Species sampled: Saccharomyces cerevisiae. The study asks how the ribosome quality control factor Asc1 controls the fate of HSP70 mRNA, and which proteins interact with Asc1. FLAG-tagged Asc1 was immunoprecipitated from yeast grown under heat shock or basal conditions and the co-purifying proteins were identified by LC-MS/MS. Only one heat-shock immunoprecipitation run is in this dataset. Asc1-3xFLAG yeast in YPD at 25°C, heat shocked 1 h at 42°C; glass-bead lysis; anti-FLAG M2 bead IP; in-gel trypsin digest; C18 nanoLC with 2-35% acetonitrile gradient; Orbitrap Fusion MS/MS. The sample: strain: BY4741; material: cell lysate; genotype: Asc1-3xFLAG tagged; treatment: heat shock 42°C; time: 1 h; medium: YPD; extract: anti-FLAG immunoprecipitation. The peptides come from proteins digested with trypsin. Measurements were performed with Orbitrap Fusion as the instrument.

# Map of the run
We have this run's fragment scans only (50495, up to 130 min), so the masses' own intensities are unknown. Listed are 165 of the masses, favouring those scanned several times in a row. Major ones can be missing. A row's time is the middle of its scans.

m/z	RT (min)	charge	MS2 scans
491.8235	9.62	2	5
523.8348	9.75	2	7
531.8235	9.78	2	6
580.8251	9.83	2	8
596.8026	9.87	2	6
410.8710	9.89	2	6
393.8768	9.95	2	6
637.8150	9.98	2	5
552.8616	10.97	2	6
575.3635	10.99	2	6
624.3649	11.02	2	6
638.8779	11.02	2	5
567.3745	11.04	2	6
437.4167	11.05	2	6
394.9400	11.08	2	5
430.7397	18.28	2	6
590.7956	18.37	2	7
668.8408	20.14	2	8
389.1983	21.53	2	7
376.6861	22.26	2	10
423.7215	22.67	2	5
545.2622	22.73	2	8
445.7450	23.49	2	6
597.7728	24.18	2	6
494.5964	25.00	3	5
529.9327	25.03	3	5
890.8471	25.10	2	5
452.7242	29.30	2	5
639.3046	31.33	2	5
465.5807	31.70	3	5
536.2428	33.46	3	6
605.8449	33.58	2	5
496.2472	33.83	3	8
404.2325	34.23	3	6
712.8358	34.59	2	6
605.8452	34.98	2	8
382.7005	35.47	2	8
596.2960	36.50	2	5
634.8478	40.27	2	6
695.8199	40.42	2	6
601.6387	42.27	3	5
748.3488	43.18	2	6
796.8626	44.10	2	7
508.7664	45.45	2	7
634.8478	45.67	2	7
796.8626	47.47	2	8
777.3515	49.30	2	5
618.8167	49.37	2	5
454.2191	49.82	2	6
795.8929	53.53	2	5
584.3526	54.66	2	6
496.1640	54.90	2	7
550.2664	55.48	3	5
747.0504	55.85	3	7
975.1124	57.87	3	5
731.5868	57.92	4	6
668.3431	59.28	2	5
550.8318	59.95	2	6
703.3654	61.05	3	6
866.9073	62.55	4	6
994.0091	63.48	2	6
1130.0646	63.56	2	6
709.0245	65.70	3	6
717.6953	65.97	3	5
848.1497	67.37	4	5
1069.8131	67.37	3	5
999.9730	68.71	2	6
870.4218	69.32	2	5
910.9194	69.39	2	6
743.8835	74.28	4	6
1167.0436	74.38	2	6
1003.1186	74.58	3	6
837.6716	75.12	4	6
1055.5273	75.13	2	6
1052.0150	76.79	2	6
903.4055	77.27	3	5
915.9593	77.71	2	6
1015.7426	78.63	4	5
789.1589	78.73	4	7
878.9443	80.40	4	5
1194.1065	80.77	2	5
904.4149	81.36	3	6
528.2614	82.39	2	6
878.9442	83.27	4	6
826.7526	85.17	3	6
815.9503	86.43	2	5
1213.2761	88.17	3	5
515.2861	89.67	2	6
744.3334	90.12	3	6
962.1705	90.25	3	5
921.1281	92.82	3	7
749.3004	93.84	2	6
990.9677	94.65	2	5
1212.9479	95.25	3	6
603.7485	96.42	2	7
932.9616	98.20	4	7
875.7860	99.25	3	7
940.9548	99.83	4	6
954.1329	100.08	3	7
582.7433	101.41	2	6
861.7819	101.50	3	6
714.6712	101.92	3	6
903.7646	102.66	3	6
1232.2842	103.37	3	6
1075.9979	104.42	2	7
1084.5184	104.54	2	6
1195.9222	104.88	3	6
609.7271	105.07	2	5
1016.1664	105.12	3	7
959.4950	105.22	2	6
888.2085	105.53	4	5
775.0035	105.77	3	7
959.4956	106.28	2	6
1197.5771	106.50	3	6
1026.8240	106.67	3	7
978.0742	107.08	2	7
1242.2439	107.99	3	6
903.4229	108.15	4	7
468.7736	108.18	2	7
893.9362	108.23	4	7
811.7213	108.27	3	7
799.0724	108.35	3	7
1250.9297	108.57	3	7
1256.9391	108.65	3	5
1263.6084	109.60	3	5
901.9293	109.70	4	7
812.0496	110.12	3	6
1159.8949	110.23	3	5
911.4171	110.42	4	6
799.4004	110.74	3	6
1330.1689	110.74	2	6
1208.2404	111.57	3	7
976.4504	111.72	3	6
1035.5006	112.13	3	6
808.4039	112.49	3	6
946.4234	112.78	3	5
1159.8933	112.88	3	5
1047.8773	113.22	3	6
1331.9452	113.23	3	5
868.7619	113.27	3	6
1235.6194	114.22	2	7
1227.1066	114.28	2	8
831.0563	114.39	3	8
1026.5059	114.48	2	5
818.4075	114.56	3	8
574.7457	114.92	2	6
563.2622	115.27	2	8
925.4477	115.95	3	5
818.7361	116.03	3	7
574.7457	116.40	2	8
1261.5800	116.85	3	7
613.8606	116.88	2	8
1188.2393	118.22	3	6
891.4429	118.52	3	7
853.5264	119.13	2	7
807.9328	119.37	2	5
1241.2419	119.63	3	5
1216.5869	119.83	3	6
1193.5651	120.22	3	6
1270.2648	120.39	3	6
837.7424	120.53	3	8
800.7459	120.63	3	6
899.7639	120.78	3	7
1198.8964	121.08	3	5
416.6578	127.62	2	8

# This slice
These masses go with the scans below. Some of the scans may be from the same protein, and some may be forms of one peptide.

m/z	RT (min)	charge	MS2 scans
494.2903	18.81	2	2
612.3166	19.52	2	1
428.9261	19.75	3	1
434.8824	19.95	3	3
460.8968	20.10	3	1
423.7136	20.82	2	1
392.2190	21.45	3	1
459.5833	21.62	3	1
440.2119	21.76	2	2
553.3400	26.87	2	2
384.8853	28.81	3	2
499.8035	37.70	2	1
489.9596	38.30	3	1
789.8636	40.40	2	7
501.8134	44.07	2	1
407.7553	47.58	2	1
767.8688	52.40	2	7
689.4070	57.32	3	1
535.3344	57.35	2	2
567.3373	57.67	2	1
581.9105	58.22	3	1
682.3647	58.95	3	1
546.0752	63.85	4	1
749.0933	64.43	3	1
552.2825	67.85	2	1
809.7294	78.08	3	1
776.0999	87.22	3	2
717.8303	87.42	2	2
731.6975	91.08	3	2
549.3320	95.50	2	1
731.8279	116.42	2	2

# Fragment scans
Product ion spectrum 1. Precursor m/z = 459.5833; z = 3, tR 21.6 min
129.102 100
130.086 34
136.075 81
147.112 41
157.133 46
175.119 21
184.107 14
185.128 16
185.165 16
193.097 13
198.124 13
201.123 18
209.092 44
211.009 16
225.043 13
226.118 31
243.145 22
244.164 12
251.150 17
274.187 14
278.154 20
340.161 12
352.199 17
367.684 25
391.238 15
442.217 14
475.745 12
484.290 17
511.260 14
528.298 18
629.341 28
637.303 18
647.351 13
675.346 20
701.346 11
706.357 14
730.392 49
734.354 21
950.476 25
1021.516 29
Interpretation: NKIAGYTTHLMK
Estimated confidence: almost certain, 99%
Source protein: Small ribosomal subunit protein eS17B (RPS17B, P14127) (or a close relative)
Ions assigned: 129.102 is y1-H2O, 130.086 is y1-NH3, 136.075 is Imm-Y, 147.112 is y1, 157.133 is internal IA-CO, 185.128 is internal IA, 226.118 is b2-NH3, 243.145 is b2, 251.150 is internal HL, 278.154 is y2, 340.161 is internal TTH, 352.199 is internal THL, 391.238 is y3, 475.745 is y8^2+, 484.290 is b5, 511.260 is y9^2+, 528.298 is y4, 629.341 is y5, 647.351 is b6, 730.392 is y6, 950.476 is y8, 1021.516 is y9

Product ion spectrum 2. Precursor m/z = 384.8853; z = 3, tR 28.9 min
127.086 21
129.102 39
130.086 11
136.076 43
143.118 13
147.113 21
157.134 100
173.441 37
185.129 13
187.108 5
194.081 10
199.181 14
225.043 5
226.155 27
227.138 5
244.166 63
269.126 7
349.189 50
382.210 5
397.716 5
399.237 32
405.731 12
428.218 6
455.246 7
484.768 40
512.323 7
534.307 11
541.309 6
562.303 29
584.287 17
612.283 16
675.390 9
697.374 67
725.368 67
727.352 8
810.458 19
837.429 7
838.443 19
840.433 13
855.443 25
Interpretation: ALIERYYPK
Estimated confidence: almost certain, 99%
Source protein: Small ribosomal subunit protein eS17B (RPS17B, P14127) (or a close relative)
Ions assigned: 129.102 is y1-H2O, 130.086 is y1-NH3, 136.076 is Imm-Y, 147.113 is y1, 157.134 is a2, 185.129 is b2, 226.155 is y2-H2O, 227.138 is y2-NH3, 244.166 is y2, 399.237 is internal IER, 428.218 is y6^2+, 455.246 is b7^2+, 484.768 is y7^2+, 512.323 is internal LIER, 541.309 is y8^2+, 562.303 is internal IERY, 612.283 is internal ERYY, 837.429 is y6-H2O, 855.443 is y6

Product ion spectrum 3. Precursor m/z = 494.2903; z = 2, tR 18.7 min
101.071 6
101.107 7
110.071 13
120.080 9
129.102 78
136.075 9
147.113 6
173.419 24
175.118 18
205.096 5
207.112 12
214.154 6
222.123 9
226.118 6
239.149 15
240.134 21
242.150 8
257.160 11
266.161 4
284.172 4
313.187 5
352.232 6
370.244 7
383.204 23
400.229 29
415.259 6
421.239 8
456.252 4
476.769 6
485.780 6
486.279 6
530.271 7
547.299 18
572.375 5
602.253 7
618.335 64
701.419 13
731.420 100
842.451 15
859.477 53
Interpretation: KQIAFPQR
Estimated confidence: almost certain, 99%
Source protein: Large ribosomal subunit protein uL29A (RPL35A, P0CX84)
Ions assigned: 101.071 is Imm-Q, 101.107 is a1, 120.080 is Imm-F, 175.118 is y1, 214.154 is internal QI-CO, 226.118 is internal PQ, 239.149 is b2-H2O, 240.134 is b2-NH3, 242.150 is internal QI, 257.160 is b2, 313.187 is internal QIA, 352.232 is b3-H2O, 370.244 is b3, 383.204 is y3-NH3, 400.229 is y3, 485.780 is prec-NH3^2+, 486.279 is prec-NH3^2+ M+1, 530.271 is y4-NH3, 547.299 is y4, 618.335 is y5, 731.420 is y6, 842.451 is y7-NH3, 859.477 is y7

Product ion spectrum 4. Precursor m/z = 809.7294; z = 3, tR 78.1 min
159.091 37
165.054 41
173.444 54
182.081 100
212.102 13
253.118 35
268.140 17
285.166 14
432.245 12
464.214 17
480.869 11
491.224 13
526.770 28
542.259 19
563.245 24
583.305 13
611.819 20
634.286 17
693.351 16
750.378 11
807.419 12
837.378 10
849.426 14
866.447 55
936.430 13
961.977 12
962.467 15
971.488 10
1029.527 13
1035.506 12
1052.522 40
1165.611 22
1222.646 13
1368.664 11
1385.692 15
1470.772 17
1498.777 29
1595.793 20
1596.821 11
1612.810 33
Interpretation: no peptide assigned

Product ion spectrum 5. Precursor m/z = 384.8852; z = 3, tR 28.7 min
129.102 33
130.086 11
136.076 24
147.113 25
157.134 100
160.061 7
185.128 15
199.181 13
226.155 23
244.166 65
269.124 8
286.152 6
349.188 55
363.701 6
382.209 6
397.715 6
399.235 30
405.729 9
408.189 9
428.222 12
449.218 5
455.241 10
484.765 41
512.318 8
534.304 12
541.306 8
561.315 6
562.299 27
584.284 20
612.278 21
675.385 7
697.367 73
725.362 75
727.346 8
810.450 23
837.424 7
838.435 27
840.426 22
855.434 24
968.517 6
Same precursor as scan 2 and at about the same time. The peaks in common include that scan's b2, b7^2+, y1, y2, y6, y6^2+, y7^2+ and y8^2+.
Interpretation: ALIERYYPK
Estimated confidence: almost certain, 99%
Source protein: Small ribosomal subunit protein eS17B (RPS17B, P14127) (or a close relative)
Ions assigned: 129.102 is y1-H2O, 130.086 is y1-NH3, 136.076 is Imm-Y, 147.113 is y1, 157.134 is a2, 185.128 is b2, 226.155 is y2-H2O, 244.166 is y2, 363.701 is y5^2+, 399.235 is internal IER, 428.222 is y6^2+, 449.218 is internal ERY, 455.241 is b7^2+, 484.765 is y7^2+, 512.318 is internal LIER, 541.306 is y8^2+, 562.299 is internal IERY, 612.278 is internal ERYY, 837.424 is y6-H2O, 855.434 is y6, 968.517 is y7

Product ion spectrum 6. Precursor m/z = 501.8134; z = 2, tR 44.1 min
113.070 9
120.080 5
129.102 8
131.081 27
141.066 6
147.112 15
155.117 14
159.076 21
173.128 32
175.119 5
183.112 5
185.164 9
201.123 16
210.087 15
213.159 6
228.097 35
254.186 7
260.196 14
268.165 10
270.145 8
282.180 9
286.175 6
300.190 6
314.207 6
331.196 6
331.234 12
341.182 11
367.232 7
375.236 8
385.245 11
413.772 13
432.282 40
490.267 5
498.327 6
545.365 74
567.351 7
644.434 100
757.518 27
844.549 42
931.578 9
Interpretation: ASSLVITALK
Estimated confidence: almost certain, 99%
Source protein: Large ribosomal subunit protein uL11A (RPL12A, P0CX53)
Ions assigned: 129.102 is y1-H2O, 131.081 is a2, 141.066 is b2-H2O, 147.112 is y1, 159.076 is b2, 173.128 is internal SL-CO, 183.112 is internal SL-H2O, 185.164 is internal LV-CO, 201.123 is internal SL, 213.159 is internal LV, 228.097 is b3-H2O, 260.196 is y2, 268.165 is internal ITA-H2O, 282.180 is internal SLV-H2O, 286.175 is internal ITA, 300.190 is internal SLV, 314.207 is y3-NH3, 331.234 is y3, 341.182 is b4-H2O, 385.245 is internal VITA, 413.772 is y8-H2O^2+, 432.282 is y4, 545.365 is y5, 644.434 is y6, 757.518 is y7, 844.549 is y8, 931.578 is y9

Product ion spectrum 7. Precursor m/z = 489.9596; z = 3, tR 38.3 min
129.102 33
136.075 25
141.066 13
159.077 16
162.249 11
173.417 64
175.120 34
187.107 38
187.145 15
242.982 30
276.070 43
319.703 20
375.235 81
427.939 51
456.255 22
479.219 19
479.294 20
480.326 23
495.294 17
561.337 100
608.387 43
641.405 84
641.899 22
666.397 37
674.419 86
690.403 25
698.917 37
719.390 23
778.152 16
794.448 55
Interpretation: ADLRPLQIK(cm)SIR
Estimated confidence: more likely than not, 75%
Source protein: Small ribosomal subunit protein eS7B (RPS7B, P48164), if the peptide is right
Ions assigned: 159.077 is a2, 175.120 is y1, 375.235 is y3, 427.939 is y10^3+, 456.255 is b4, 480.326 is internal LRPL, 561.337 is y4, 641.405 is y10^2+, 666.397 is b6, 674.419 is y5, 690.403 is y11-NH3^2+, 698.917 is y11^2+, 794.448 is b7

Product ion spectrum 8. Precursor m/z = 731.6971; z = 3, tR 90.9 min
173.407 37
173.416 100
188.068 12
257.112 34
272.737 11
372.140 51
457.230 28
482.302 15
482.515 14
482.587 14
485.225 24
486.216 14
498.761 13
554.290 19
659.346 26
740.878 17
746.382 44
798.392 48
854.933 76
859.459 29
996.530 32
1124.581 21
Interpretation: (fo)-IDDIIDQEVQHLSGGELQR
Estimated confidence: highly likely, 85%
Source protein: Translation initiation factor RLI1 (RLI1, Q03195)
Ions assigned: 257.112 is b2, 372.140 is b3, 457.230 is a4, 485.225 is b4, 486.216 is internal IDQE, 498.761 is y9^2+, 659.346 is y6, 740.878 is y13^2+, 746.382 is y7, 798.392 is y14^2+, 854.933 is y15^2+, 859.459 is y8, 996.530 is y9, 1124.581 is y10

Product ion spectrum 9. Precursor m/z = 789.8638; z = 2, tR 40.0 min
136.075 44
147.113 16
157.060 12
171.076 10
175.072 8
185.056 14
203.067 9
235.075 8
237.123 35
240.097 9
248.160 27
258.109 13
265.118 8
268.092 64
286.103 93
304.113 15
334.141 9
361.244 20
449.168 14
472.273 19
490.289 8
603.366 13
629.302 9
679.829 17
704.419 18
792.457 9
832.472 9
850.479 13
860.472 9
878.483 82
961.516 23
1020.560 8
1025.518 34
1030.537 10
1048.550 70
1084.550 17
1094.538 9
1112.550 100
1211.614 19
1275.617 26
Interpretation: DSTYSM(ox)SSTLT(fo)LTK
Estimated confidence: highly likely, 90%
Ions assigned: 136.075 is Imm-Y, 147.113 is y1, 175.072 is a2, 185.056 is b2-H2O, 203.067 is b2, 235.075 is internal SM(ox), 237.123 is internal TY-CO, 248.160 is y2, 265.118 is internal TY, 286.103 is b3-H2O, 304.113 is b3, 361.244 is y3, 449.168 is b4-H2O, 472.273 is y4-H2O, 490.289 is y4, 603.366 is y5, 629.302 is y11-H2O^2+, 679.829 is y12-H2O^2+, 704.419 is y6, 860.472 is y8-H2O, 878.483 is y8, 961.516 is y9-CH4SO, 1025.518 is y9, 1048.550 is y10-CH4SO, 1094.538 is y10-H2O, 1112.550 is y10, 1211.614 is y11-CH4SO, 1275.617 is y11

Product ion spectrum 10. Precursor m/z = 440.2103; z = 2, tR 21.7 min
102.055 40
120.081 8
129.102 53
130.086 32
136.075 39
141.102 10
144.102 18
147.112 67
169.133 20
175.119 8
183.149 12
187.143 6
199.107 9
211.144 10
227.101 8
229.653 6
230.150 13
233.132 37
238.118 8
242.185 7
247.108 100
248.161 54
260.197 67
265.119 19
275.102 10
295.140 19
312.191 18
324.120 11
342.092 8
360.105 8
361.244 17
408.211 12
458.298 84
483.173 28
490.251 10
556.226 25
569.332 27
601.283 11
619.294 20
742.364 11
Interpretation: M(ox)LEDDIK
Estimated confidence: almost certain, 99%
Source protein: Translation initiation factor RLI1 (RLI1, Q03195)
Ions assigned: 102.055 is Imm-E, 129.102 is y1-H2O, 130.086 is y1-NH3, 147.112 is y1, 233.132 is a2, 242.185 is y2-H2O, 260.197 is y2, 342.092 is internal EDD-H2O, 360.105 is internal EDD, 408.211 is prec-CH4SO^2+, 490.251 is y4, 556.226 is b5-CH4SO, 601.283 is y5-H2O, 619.294 is y5

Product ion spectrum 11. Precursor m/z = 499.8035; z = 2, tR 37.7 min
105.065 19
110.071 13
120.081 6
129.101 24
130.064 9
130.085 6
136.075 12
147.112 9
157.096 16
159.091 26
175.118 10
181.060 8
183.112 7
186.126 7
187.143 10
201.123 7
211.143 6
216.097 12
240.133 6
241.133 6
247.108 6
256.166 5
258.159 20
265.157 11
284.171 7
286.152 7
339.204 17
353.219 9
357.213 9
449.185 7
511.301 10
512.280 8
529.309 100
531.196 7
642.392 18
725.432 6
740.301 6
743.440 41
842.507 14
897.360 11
Interpretation: GVVTLPASVR
Estimated confidence: almost certain, 99%
Source protein: Translation initiation factor RLI1 (RLI1, Q03195)
Ions assigned: 129.101 is a2, 157.096 is b2, 175.118 is y1, 183.112 is internal VT-H2O, 201.123 is internal VT, 211.143 is internal LP, 256.166 is b3, 265.157 is y5^2+, 339.204 is b4-H2O, 357.213 is b4, 511.301 is y5-H2O, 512.280 is y5-NH3, 529.309 is y5, 642.392 is y6, 743.440 is y7, 842.507 is y8

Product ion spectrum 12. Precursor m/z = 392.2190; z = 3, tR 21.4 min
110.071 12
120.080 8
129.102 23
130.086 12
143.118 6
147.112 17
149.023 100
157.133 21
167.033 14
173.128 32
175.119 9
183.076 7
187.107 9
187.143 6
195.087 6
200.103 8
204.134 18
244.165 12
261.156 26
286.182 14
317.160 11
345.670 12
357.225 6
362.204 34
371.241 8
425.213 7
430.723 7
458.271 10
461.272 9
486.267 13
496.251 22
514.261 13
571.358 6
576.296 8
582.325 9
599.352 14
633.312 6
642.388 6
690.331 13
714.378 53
Interpretation: SIREIDVTGGK
Estimated confidence: almost certain, 99%
Source protein: Small ribosomal subunit protein eS7B (RPS7B, P48164)
Ions assigned: 129.102 is y1-H2O, 130.086 is y1-NH3, 147.112 is y1, 173.128 is a2, 187.107 is y2-NH3, 204.134 is y2, 261.156 is y3, 357.225 is b3, 362.204 is y4, 458.271 is a4, 461.272 is y5, 486.267 is b4, 514.261 is internal REID, 571.358 is a5, 576.296 is y6, 582.325 is b5-NH3, 599.352 is b5, 714.378 is b6

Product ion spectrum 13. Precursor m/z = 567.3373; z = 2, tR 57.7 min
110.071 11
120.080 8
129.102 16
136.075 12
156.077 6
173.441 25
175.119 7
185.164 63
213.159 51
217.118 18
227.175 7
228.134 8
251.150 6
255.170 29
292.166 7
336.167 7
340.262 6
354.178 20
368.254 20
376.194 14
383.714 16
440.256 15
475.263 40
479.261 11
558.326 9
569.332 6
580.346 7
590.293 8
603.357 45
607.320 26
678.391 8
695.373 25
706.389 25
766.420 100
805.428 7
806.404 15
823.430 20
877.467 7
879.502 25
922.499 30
Interpretation: (fo)-LLIYKVSNR
Estimated confidence: highly likely, 90%
Ions assigned: 136.075 is Imm-Y, 175.119 is y1, 227.175 is a2, 255.170 is b2, 292.166 is internal YK, 340.262 is a3, 368.254 is b3, 376.194 is y3, 383.714 is y6^2+, 440.256 is y7^2+, 475.263 is y4, 558.326 is prec-H2O^2+, 603.357 is y5, 766.420 is y6, 879.502 is y7

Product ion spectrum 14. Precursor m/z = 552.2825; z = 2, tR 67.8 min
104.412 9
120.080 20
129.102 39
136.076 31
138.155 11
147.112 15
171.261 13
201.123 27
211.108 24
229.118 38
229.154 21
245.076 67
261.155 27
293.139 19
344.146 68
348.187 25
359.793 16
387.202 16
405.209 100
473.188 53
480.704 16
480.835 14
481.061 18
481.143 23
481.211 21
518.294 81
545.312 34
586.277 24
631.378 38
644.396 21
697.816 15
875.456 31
Interpretation: EVDEINEKK
Estimated confidence: highly likely, 95%
Source protein: Tricalbin-2 (TCB2, P48231)
Ions assigned: 129.102 is y1-H2O, 147.112 is y1, 201.123 is a2, 211.108 is b2-H2O, 229.118 is b2, 245.076 is internal DE, 344.146 is b3, 473.188 is b4, 518.294 is y4, 586.277 is b5, 631.378 is y5, 875.456 is y7

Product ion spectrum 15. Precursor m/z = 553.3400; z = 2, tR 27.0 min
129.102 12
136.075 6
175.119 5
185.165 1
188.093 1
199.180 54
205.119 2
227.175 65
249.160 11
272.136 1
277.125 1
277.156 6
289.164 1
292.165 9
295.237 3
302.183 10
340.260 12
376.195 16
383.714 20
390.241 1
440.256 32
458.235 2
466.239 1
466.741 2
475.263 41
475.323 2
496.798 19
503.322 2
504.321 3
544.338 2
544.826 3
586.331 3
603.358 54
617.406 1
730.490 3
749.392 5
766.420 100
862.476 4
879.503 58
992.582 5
Compared with scan 13, the neutral mass is about 27.99 Da lighter. The peaks in common include that scan's y1, y3, y4, y5, y6, y6^2+, y7 and y7^2+. Shifted by that mass: that scan's b2 to 227.175, b3 to 340.260.
Interpretation: LLIYKVSNR
Estimated confidence: almost certain, 99%
Ions assigned: 136.075 is Imm-Y, 175.119 is y1, 199.180 is a2, 227.175 is b2, 249.160 is internal IY-CO, 272.136 is y2-NH3, 277.156 is internal IY, 289.164 is y2, 292.165 is internal YK, 302.183 is y5^2+, 340.260 is b3, 376.195 is y3, 383.714 is y6^2+, 390.241 is internal LIY, 440.256 is y7^2+, 458.235 is y4-NH3, 475.263 is y4, 496.798 is y8^2+, 503.322 is b4, 504.321 is internal IYKV, 544.338 is prec-H2O^2+, 544.826 is prec-NH3^2+, 586.331 is y5-NH3, 603.358 is y5, 730.490 is b6, 749.392 is y6-NH3, 766.420 is y6, 862.476 is y7-NH3, 879.503 is y7, 992.582 is y8

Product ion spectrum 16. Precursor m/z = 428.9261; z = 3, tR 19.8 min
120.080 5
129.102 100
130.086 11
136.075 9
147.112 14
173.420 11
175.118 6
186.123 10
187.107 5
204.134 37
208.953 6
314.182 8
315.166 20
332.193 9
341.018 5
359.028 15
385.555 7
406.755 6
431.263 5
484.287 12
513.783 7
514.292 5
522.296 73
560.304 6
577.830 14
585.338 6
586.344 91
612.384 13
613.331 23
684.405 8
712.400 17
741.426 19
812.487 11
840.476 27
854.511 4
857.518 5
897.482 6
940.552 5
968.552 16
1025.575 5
Interpretation: IKLRVDEVQGK
Estimated confidence: almost certain, 99%
Source protein: Small ribosomal subunit protein eS1A (RPS1A, P33442)
Ions assigned: 129.102 is y1-H2O, 130.086 is y1-NH3, 147.112 is y1, 186.123 is y2-H2O, 187.107 is y2-NH3, 204.134 is y2, 314.182 is y3-H2O, 315.166 is y3-NH3, 332.193 is y3, 431.263 is y4, 484.287 is internal LRVD, 513.783 is y9-NH3^2+, 522.296 is y9^2+, 560.304 is y5, 577.830 is y10-NH3^2+, 586.344 is y10^2+, 854.511 is b7, 1025.575 is y9-H2O

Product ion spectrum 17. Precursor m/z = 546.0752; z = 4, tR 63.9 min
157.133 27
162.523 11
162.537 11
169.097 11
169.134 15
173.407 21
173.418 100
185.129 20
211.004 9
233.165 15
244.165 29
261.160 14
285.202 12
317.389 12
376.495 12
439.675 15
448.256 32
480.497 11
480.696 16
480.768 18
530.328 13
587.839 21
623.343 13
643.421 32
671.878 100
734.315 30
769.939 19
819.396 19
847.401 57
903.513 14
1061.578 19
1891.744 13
Interpretation: ALVLFVPVPALSAYHKVQTK
Estimated confidence: highly likely, 90%
Source protein: Small ribosomal subunit protein eS7B (RPS7B, P48164)
Ions assigned: 157.133 is a2, 185.129 is b2, 448.256 is y12^3+, 587.839 is y10^2+, 643.421 is b6, 671.878 is y12^2+, 769.939 is y14^2+, 903.513 is y7, 1061.578 is y9

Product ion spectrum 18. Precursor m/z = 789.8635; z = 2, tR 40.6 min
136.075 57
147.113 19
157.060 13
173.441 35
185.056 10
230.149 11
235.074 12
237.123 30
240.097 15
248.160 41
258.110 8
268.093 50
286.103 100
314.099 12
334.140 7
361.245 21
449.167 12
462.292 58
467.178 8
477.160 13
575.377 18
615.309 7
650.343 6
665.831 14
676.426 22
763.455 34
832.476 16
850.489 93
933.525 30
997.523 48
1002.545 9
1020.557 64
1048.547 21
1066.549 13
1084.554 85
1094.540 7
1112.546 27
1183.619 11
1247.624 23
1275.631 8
The same precursor as scan 9. A modification may sit on another residue here, which would move the fragments between the two sites. The peaks in common include scan 9's y1, y2, y3 and y10.
Interpretation: DSTYS(fo)M(ox)SSTLTLTK
Estimated confidence: more likely than not, 70%
Other contenders: DST(fo)YSM(ox)SSTLTLTK [less likely, 10%]; (fo)-DSTYSM(ox)SSTLTLTK [less likely, 5%]
Same sequence; the site is what is uncertain.
Ions assigned for the first candidate: 136.075 is Imm-Y, 147.113 is y1, 185.056 is b2-H2O, 230.149 is y2-H2O, 235.074 is internal M(ox)S, 248.160 is y2, 286.103 is b3-H2O, 361.245 is y3, 449.167 is b4-H2O, 462.292 is y4, 467.178 is b4, 575.377 is y5, 676.426 is y6, 763.455 is y7, 832.476 is y8-H2O, 850.489 is y8, 933.525 is y9-CH4SO, 997.523 is y9, 1048.547 is y10-CH4SO, 1094.540 is y10-H2O, 1112.546 is y10

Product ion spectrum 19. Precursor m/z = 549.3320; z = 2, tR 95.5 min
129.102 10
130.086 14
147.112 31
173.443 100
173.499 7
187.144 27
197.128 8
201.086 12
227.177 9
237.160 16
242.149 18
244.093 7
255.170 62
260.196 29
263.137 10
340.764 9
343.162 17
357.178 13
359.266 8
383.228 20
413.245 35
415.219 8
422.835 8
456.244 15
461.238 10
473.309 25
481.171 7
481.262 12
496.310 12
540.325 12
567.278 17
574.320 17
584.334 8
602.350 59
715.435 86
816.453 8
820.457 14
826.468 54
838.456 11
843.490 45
Interpretation: (fo)-ILQLENVLK
Estimated confidence: highly likely, 85%
Source protein: Translation initiation factor RLI1 (RLI1, Q03195)
Ions assigned: 129.102 is y1-H2O, 130.086 is y1-NH3, 147.112 is y1, 227.177 is a2, 237.160 is y4^2+, 242.149 is internal LQ, 244.093 is internal EN, 255.170 is b2, 260.196 is y2, 343.162 is internal ENV, 357.178 is internal LEN, 359.266 is y3, 383.228 is b3, 413.245 is y7-H2O^2+, 456.244 is internal LENV, 473.309 is y4, 496.310 is b4, 540.325 is prec-H2O^2+, 584.334 is y5-H2O, 602.350 is y5, 715.435 is y6, 820.457 is b7-H2O, 826.468 is y7-NH3, 838.456 is b7, 843.490 is y7

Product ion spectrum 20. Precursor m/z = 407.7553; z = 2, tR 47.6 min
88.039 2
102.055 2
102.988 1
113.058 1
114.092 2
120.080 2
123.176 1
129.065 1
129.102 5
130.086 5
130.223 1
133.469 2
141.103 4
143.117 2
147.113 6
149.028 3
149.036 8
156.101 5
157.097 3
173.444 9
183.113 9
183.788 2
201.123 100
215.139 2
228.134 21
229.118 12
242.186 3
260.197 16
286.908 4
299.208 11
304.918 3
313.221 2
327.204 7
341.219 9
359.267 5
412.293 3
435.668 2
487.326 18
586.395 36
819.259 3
Interpretation: VQLDVLK
Estimated confidence: more likely than not, 65%
Ions assigned: 88.039 is Imm-D, 129.102 is y1-H2O, 130.086 is y1-NH3, 147.113 is y1, 228.134 is b2, 242.186 is y2-H2O, 260.197 is y2, 313.221 is a3, 341.219 is b3, 359.267 is y3

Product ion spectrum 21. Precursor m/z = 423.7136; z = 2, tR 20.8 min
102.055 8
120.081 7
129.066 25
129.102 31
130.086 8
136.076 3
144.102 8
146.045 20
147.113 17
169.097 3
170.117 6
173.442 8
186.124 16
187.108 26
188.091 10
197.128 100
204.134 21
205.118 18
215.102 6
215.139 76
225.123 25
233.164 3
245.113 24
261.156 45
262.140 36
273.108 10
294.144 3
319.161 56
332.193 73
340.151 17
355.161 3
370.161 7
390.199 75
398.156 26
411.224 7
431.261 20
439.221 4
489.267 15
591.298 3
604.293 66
Relative to scan 12, the neutral mass is about 328.22 Da lighter. The peaks in common include scan 12's y1, y2 and y3.
Interpretation: EIDVT(fo)GGK
Estimated confidence: highly likely, 90%
Source protein: Small ribosomal subunit protein eS7B (RPS7B, P48164)
Ions assigned: 102.055 is a1, 129.102 is y1-H2O, 130.086 is y1-NH3, 147.113 is y1, 186.124 is y2-H2O, 187.108 is y2-NH3, 204.134 is y2, 215.102 is internal DV, 215.139 is a2, 225.123 is b2-H2O, 261.156 is y3, 340.151 is b3-H2O, 390.199 is y4, 439.221 is b4-H2O, 489.267 is y5, 604.293 is y6

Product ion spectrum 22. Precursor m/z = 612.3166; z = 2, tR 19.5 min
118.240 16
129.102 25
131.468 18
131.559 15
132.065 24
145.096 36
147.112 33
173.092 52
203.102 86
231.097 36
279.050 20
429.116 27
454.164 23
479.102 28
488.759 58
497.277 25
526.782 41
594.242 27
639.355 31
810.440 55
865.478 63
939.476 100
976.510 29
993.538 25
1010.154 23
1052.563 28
Interpretation: unidentified

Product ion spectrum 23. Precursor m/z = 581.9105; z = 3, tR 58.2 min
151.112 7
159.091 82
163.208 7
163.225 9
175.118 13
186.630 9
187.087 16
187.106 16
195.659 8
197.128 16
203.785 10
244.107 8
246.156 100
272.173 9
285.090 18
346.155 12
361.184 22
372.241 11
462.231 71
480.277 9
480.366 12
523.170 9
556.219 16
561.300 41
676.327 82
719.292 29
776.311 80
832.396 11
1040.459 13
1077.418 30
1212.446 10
Interpretation: none found

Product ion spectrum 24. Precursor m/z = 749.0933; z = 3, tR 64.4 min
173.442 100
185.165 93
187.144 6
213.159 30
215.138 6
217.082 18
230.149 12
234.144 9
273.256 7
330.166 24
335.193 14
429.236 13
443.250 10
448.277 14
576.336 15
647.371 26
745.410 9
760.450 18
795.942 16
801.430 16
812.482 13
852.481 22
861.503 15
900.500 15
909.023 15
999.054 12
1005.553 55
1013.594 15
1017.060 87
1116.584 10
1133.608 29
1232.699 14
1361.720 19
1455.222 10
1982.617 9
Interpretation: VISEILTKEVQGSTLAQLTSK
Estimated confidence: almost certain, 99%
Source protein: Small ribosomal subunit protein eS1A (RPS1A, P33442)
Ions assigned: 185.165 is a2, 187.144 is internal LT-CO, 213.159 is b2, 215.138 is internal LT, 217.082 is internal SE, 230.149 is internal TK, 234.144 is y2, 330.166 is internal ISE, 335.193 is y3, 429.236 is b4, 443.250 is internal ISEI, 448.277 is y4, 576.336 is y5, 647.371 is y6, 745.410 is y14^2+, 760.450 is y7, 795.942 is y15^2+, 852.481 is y16^2+, 861.503 is y8, 900.500 is y17-NH3^2+, 909.023 is y17^2+, 1005.553 is y10, 1013.594 is b9, 1017.060 is y19^2+, 1116.584 is y11-NH3, 1133.608 is y11, 1232.699 is y12, 1361.720 is y13

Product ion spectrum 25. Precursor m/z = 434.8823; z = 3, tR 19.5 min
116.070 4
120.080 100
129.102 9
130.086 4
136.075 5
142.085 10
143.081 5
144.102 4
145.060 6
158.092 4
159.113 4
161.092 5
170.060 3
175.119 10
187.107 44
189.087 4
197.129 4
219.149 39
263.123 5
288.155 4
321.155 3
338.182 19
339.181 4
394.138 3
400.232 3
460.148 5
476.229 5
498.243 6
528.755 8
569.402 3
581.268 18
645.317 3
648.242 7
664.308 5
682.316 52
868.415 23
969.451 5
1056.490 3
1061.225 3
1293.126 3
Interpretation: FVSTK(cm)TNEYR
Estimated confidence: more likely than not, 75%
Source protein: Large ribosomal subunit protein eL22A (RPL22A, P05749), if the peptide is right
Ions assigned: 120.080 is Imm-F, 136.075 is Imm-Y, 158.092 is y1-NH3, 159.113 is internal VS-CO, 161.092 is internal ST-CO, 175.119 is y1, 187.107 is internal VS, 189.087 is internal ST, 219.149 is a2, 288.155 is internal TK(cm), 321.155 is y2-NH3, 338.182 is y2, 476.229 is y7-H2O^2+, 528.755 is y8^2+, 581.268 is y4, 664.308 is y5-H2O, 682.316 is y5, 868.415 is y6, 1056.490 is y8

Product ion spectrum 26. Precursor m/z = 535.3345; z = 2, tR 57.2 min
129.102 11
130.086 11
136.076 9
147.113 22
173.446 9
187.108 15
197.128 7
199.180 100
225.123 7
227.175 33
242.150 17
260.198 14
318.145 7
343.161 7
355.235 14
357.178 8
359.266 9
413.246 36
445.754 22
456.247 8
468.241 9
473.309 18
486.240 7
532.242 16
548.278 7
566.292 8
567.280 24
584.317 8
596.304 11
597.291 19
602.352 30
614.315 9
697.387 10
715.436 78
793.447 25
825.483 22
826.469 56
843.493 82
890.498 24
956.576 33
Relative to scan 19, this peptide measures about 27.99 Da lighter. Recurring here: scan 19's y1, y2, y3, y4, y5, y6 and y7. Shifted by that mass: scan 19's b2 to 227.175, b3 to 355.235.
Interpretation: ILQLENVLK
Estimated confidence: almost certain, 99%
Source protein: Translation initiation factor RLI1 (RLI1, Q03195)
Ions assigned: 129.102 is y1-H2O, 130.086 is y1-NH3, 147.113 is y1, 199.180 is a2, 227.175 is b2, 242.150 is internal LQ, 260.198 is y2, 343.161 is internal ENV, 355.235 is b3, 357.178 is internal LEN, 359.266 is y3, 413.246 is y7-H2O^2+, 456.247 is internal LENV, 473.309 is y4, 602.352 is y5, 715.436 is y6, 793.447 is b7-NH3, 825.483 is y7-H2O, 826.469 is y7-NH3, 843.493 is y7, 956.576 is y8

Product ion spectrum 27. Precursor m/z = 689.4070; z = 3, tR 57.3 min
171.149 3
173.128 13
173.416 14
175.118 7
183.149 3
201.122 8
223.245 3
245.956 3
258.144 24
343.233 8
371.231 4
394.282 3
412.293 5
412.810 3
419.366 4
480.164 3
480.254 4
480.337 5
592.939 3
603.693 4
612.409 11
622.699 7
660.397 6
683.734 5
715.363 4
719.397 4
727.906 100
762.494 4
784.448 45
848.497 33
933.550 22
Interpretation: SLGLKLPLSVINVSAQRDR
Estimated confidence: highly likely, 90%
Source protein: Small ribosomal subunit protein eS17B (RPS17B, P14127) (or a close relative)
Ions assigned: 173.128 is a2, 175.118 is y1, 201.122 is b2, 258.144 is b3, 343.233 is a4, 371.231 is b4, 412.293 is internal LGLK, 603.693 is y16^3+, 612.409 is b6, 622.699 is y17^3+, 660.397 is y18^3+, 683.734 is prec-NH3^3+, 719.397 is y13-NH3^2+, 727.906 is y13^2+, 784.448 is y14^2+, 848.497 is y15^2+, 933.550 is y17^2+

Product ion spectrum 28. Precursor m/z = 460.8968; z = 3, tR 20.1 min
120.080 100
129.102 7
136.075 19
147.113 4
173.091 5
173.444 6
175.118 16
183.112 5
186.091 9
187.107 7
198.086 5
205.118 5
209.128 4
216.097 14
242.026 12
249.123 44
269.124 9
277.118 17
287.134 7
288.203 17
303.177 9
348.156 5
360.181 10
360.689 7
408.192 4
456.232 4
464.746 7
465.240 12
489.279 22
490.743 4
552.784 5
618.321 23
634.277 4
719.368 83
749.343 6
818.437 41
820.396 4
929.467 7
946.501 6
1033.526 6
Interpretation: FEASQVTEK(cm)QR
Estimated confidence: more likely than not, 75%
Source protein: Large ribosomal subunit protein uL29A (RPL35A, P0CX84), if the peptide is right
Ions assigned: 120.080 is Imm-F, 175.118 is y1, 198.086 is internal SQ-H2O, 216.097 is internal SQ, 249.123 is a2, 269.124 is internal ASQ-H2O, 277.118 is b2, 287.134 is internal ASQ, 303.177 is y2, 348.156 is b3, 464.746 is y7-H2O^2+, 465.240 is y7-NH3^2+, 489.279 is y3, 552.784 is y9^2+, 618.321 is y4, 719.368 is y5, 818.437 is y6, 929.467 is y7-NH3, 946.501 is y7, 1033.526 is y8

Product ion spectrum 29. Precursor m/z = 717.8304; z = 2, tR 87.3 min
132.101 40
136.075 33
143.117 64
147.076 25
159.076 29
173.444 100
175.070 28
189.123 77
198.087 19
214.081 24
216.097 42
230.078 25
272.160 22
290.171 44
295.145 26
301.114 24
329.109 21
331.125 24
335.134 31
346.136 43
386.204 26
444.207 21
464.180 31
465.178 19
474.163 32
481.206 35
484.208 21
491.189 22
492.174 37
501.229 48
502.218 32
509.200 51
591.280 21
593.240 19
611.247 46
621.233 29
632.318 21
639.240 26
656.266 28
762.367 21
Interpretation: SSGNYFFLDNTGI
Estimated confidence: almost certain, 99%
Source protein: Translation initiation factor RLI1 (RLI1, Q03195)
Ions assigned: 132.101 is y1, 136.075 is Imm-Y, 147.076 is a2, 159.076 is internal TG, 175.070 is b2, 189.123 is y2, 198.087 is internal NT-H2O, 214.081 is b3-H2O, 216.097 is internal NT, 230.078 is internal DN, 272.160 is y3-H2O, 290.171 is y3, 295.145 is internal FF, 329.109 is b4-NH3, 331.125 is internal DNT, 335.134 is internal GNY, 346.136 is b4, 386.204 is y4-H2O, 444.207 is internal LDNT, 481.206 is a5, 491.189 is b5-H2O, 492.174 is b5-NH3, 501.229 is y5-H2O, 502.218 is y5-NH3, 509.200 is b5, 632.318 is y6, 639.240 is b6-NH3, 656.266 is b6, 762.367 is y7-NH3

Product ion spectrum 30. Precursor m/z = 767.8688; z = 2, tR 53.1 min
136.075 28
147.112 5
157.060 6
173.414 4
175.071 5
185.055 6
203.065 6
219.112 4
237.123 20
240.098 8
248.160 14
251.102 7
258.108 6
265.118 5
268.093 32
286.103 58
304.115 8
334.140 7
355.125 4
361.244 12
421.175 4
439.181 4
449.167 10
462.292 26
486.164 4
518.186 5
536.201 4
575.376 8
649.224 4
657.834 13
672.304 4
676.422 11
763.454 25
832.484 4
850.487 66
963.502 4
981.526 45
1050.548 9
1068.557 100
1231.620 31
Relative to scan 9, this peptide measures about 43.99 Da lighter. The peaks in common include scan 9's b2, b3, y1, y2 and y3. Shifted by that mass: scan 9's y9 to 981.526, y10 to 1068.557, y11 to 1231.620.
Interpretation: DSTYSMSSTLTLTK
Estimated confidence: almost certain, 99%
Ions assigned: 136.075 is Imm-Y, 147.112 is y1, 175.071 is a2, 185.055 is b2-H2O, 203.065 is b2, 237.123 is internal TY-CO, 248.160 is y2, 251.102 is internal YS, 265.118 is internal TY, 286.103 is b3-H2O, 304.115 is b3, 361.244 is y3, 439.181 is internal STYS, 449.167 is b4-H2O, 462.292 is y4, 536.201 is b5-H2O, 575.376 is y5, 657.834 is y12-H2O^2+, 676.422 is y6, 763.454 is y7, 850.487 is y8, 981.526 is y9, 1050.548 is y10-H2O, 1068.557 is y10, 1231.620 is y11

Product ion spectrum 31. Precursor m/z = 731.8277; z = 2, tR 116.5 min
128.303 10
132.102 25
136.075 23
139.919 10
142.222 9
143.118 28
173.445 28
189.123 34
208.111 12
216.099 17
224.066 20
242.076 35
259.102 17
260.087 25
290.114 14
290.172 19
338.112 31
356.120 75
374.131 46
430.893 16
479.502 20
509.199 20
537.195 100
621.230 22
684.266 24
Compared with scan 29, the neutral mass is about 27.99 Da heavier. The peaks in common include that scan's y1, y2 and y3. Shifted by that mass: that scan's b4 to 374.131, b5 to 537.195, b6 to 684.266.
Interpretation: (fo)-SSGNYFFLDNTGI
Estimated confidence: highly likely, 85%
Source protein: Translation initiation factor RLI1 (RLI1, Q03195)
Ions assigned: 132.102 is y1, 136.075 is Imm-Y, 189.123 is y2, 216.099 is internal NT, 242.076 is b3-H2O, 259.102 is internal SGN, 260.087 is b3, 290.172 is y3, 356.120 is b4-H2O, 374.131 is b4, 509.199 is a5, 537.195 is b5, 684.266 is b6

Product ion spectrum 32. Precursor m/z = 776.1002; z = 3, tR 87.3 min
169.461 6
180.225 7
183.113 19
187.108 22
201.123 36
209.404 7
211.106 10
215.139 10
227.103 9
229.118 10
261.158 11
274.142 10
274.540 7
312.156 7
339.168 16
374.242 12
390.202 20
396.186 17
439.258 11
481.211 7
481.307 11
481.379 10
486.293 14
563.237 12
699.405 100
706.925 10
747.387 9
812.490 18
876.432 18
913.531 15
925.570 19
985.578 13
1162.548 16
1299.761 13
Interpretation: EVQGSTLAQLTSK(cm)LIPEVINK
Estimated confidence: more likely than not, 70%
Source protein: Small ribosomal subunit protein eS1A (RPS1A, P33442), if the peptide is right
Ions assigned: 201.123 is a2, 211.106 is b2-H2O, 215.139 is internal TL, 227.103 is internal PE, 229.118 is b2, 261.158 is y2, 274.142 is internal SK(cm), 339.168 is b3-H2O, 374.242 is y3, 396.186 is b4-H2O, 439.258 is internal IPEV, 699.405 is y6, 706.925 is y12^2+, 812.490 is y7, 913.531 is y16^2+, 925.570 is y8, 985.578 is y18^2+, 1299.761 is y11

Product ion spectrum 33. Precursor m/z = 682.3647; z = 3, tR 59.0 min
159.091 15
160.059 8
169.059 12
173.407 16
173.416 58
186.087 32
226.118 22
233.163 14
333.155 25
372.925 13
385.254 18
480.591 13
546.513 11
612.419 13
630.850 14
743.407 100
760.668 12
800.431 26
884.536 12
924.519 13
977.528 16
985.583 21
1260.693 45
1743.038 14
Interpretation: unidentified

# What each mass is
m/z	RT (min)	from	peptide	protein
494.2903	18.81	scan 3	KQIAFPQR	RPL35A
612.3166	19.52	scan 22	unlabelled	-
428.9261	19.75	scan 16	IKLRVDEVQGK	RPS1A
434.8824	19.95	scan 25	FVSTK(cm)TNEYR (uncertain)	RPL22A, if the peptide is right
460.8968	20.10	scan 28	FEASQVTEK(cm)QR (uncertain)	RPL35A, if the peptide is right
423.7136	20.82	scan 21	EIDVT(fo)GGK	RPS7B
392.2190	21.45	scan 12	SIREIDVTGGK	RPS7B
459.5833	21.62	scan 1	NKIAGYTTHLMK	RPS17B (or a close relative)
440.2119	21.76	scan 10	M(ox)LEDDIK	RLI1
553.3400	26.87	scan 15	LLIYKVSNR	-
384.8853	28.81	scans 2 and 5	ALIERYYPK	RPS17B (or a close relative)
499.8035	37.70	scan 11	GVVTLPASVR	RLI1
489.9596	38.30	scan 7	ADLRPLQIK(cm)SIR (uncertain)	RPS7B, if the peptide is right
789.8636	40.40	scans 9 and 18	DSTYSM(ox)SSTLT(fo)LTK	-
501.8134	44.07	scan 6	ASSLVITALK	RPL12A
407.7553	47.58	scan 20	VQLDVLK (uncertain)	-
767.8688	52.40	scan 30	DSTYSMSSTLTLTK	-
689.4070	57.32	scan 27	SLGLKLPLSVINVSAQRDR	RPS17B (or a close relative)
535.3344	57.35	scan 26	ILQLENVLK	RLI1
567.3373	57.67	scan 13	(fo)-LLIYKVSNR	-
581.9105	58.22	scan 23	unlabelled	-
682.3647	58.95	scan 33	unlabelled	-
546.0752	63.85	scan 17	ALVLFVPVPALSAYHKVQTK	RPS7B
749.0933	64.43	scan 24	VISEILTKEVQGSTLAQLTSK	RPS1A
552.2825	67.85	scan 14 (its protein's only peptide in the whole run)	EVDEINEKK	TCB2 (rests on one peptide)
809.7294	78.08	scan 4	unlabelled	-
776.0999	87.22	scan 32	EVQGSTLAQLTSK(cm)LIPEVINK (uncertain)	RPS1A, if the peptide is right
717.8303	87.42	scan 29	SSGNYFFLDNTGI	RLI1
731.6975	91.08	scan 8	(fo)-IDDIIDQEVQHLSGGELQR	RLI1
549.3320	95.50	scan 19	(fo)-ILQLENVLK	RLI1
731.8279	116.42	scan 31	(fo)-SSGNYFFLDNTGI	RLI1

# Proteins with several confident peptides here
- Scans 1, 2, 5 and 27: 3 peptides of Small ribosomal subunit protein eS17B (RPS17B, P14127). These scans cover residues 15-23, 48-59 and 112-130 of its 136 residues. Each could also come from a close relative.
- Scans 8, 10, 11, 19, 26, 29 and 31: 5 peptides of Translation initiation factor RLI1 (RLI1, Q03195). These scans cover residues 159-165, 208-216, 302-311, 457-475 and 596-608 of its 608 residues.
- Scans 12, 17 and 21: 3 peptides of Small ribosomal subunit protein eS7B (RPS7B, P48164). These scans cover residues 45-55 and 57-76 of its 190 residues. Scan 7 may belong here too.
- Scans 16 and 24: 2 peptides of Small ribosomal subunit protein eS1A (RPS1A, P33442). These scans cover residues 84-94 and 167-187 of its 255 residues. Scan 32 may belong here too.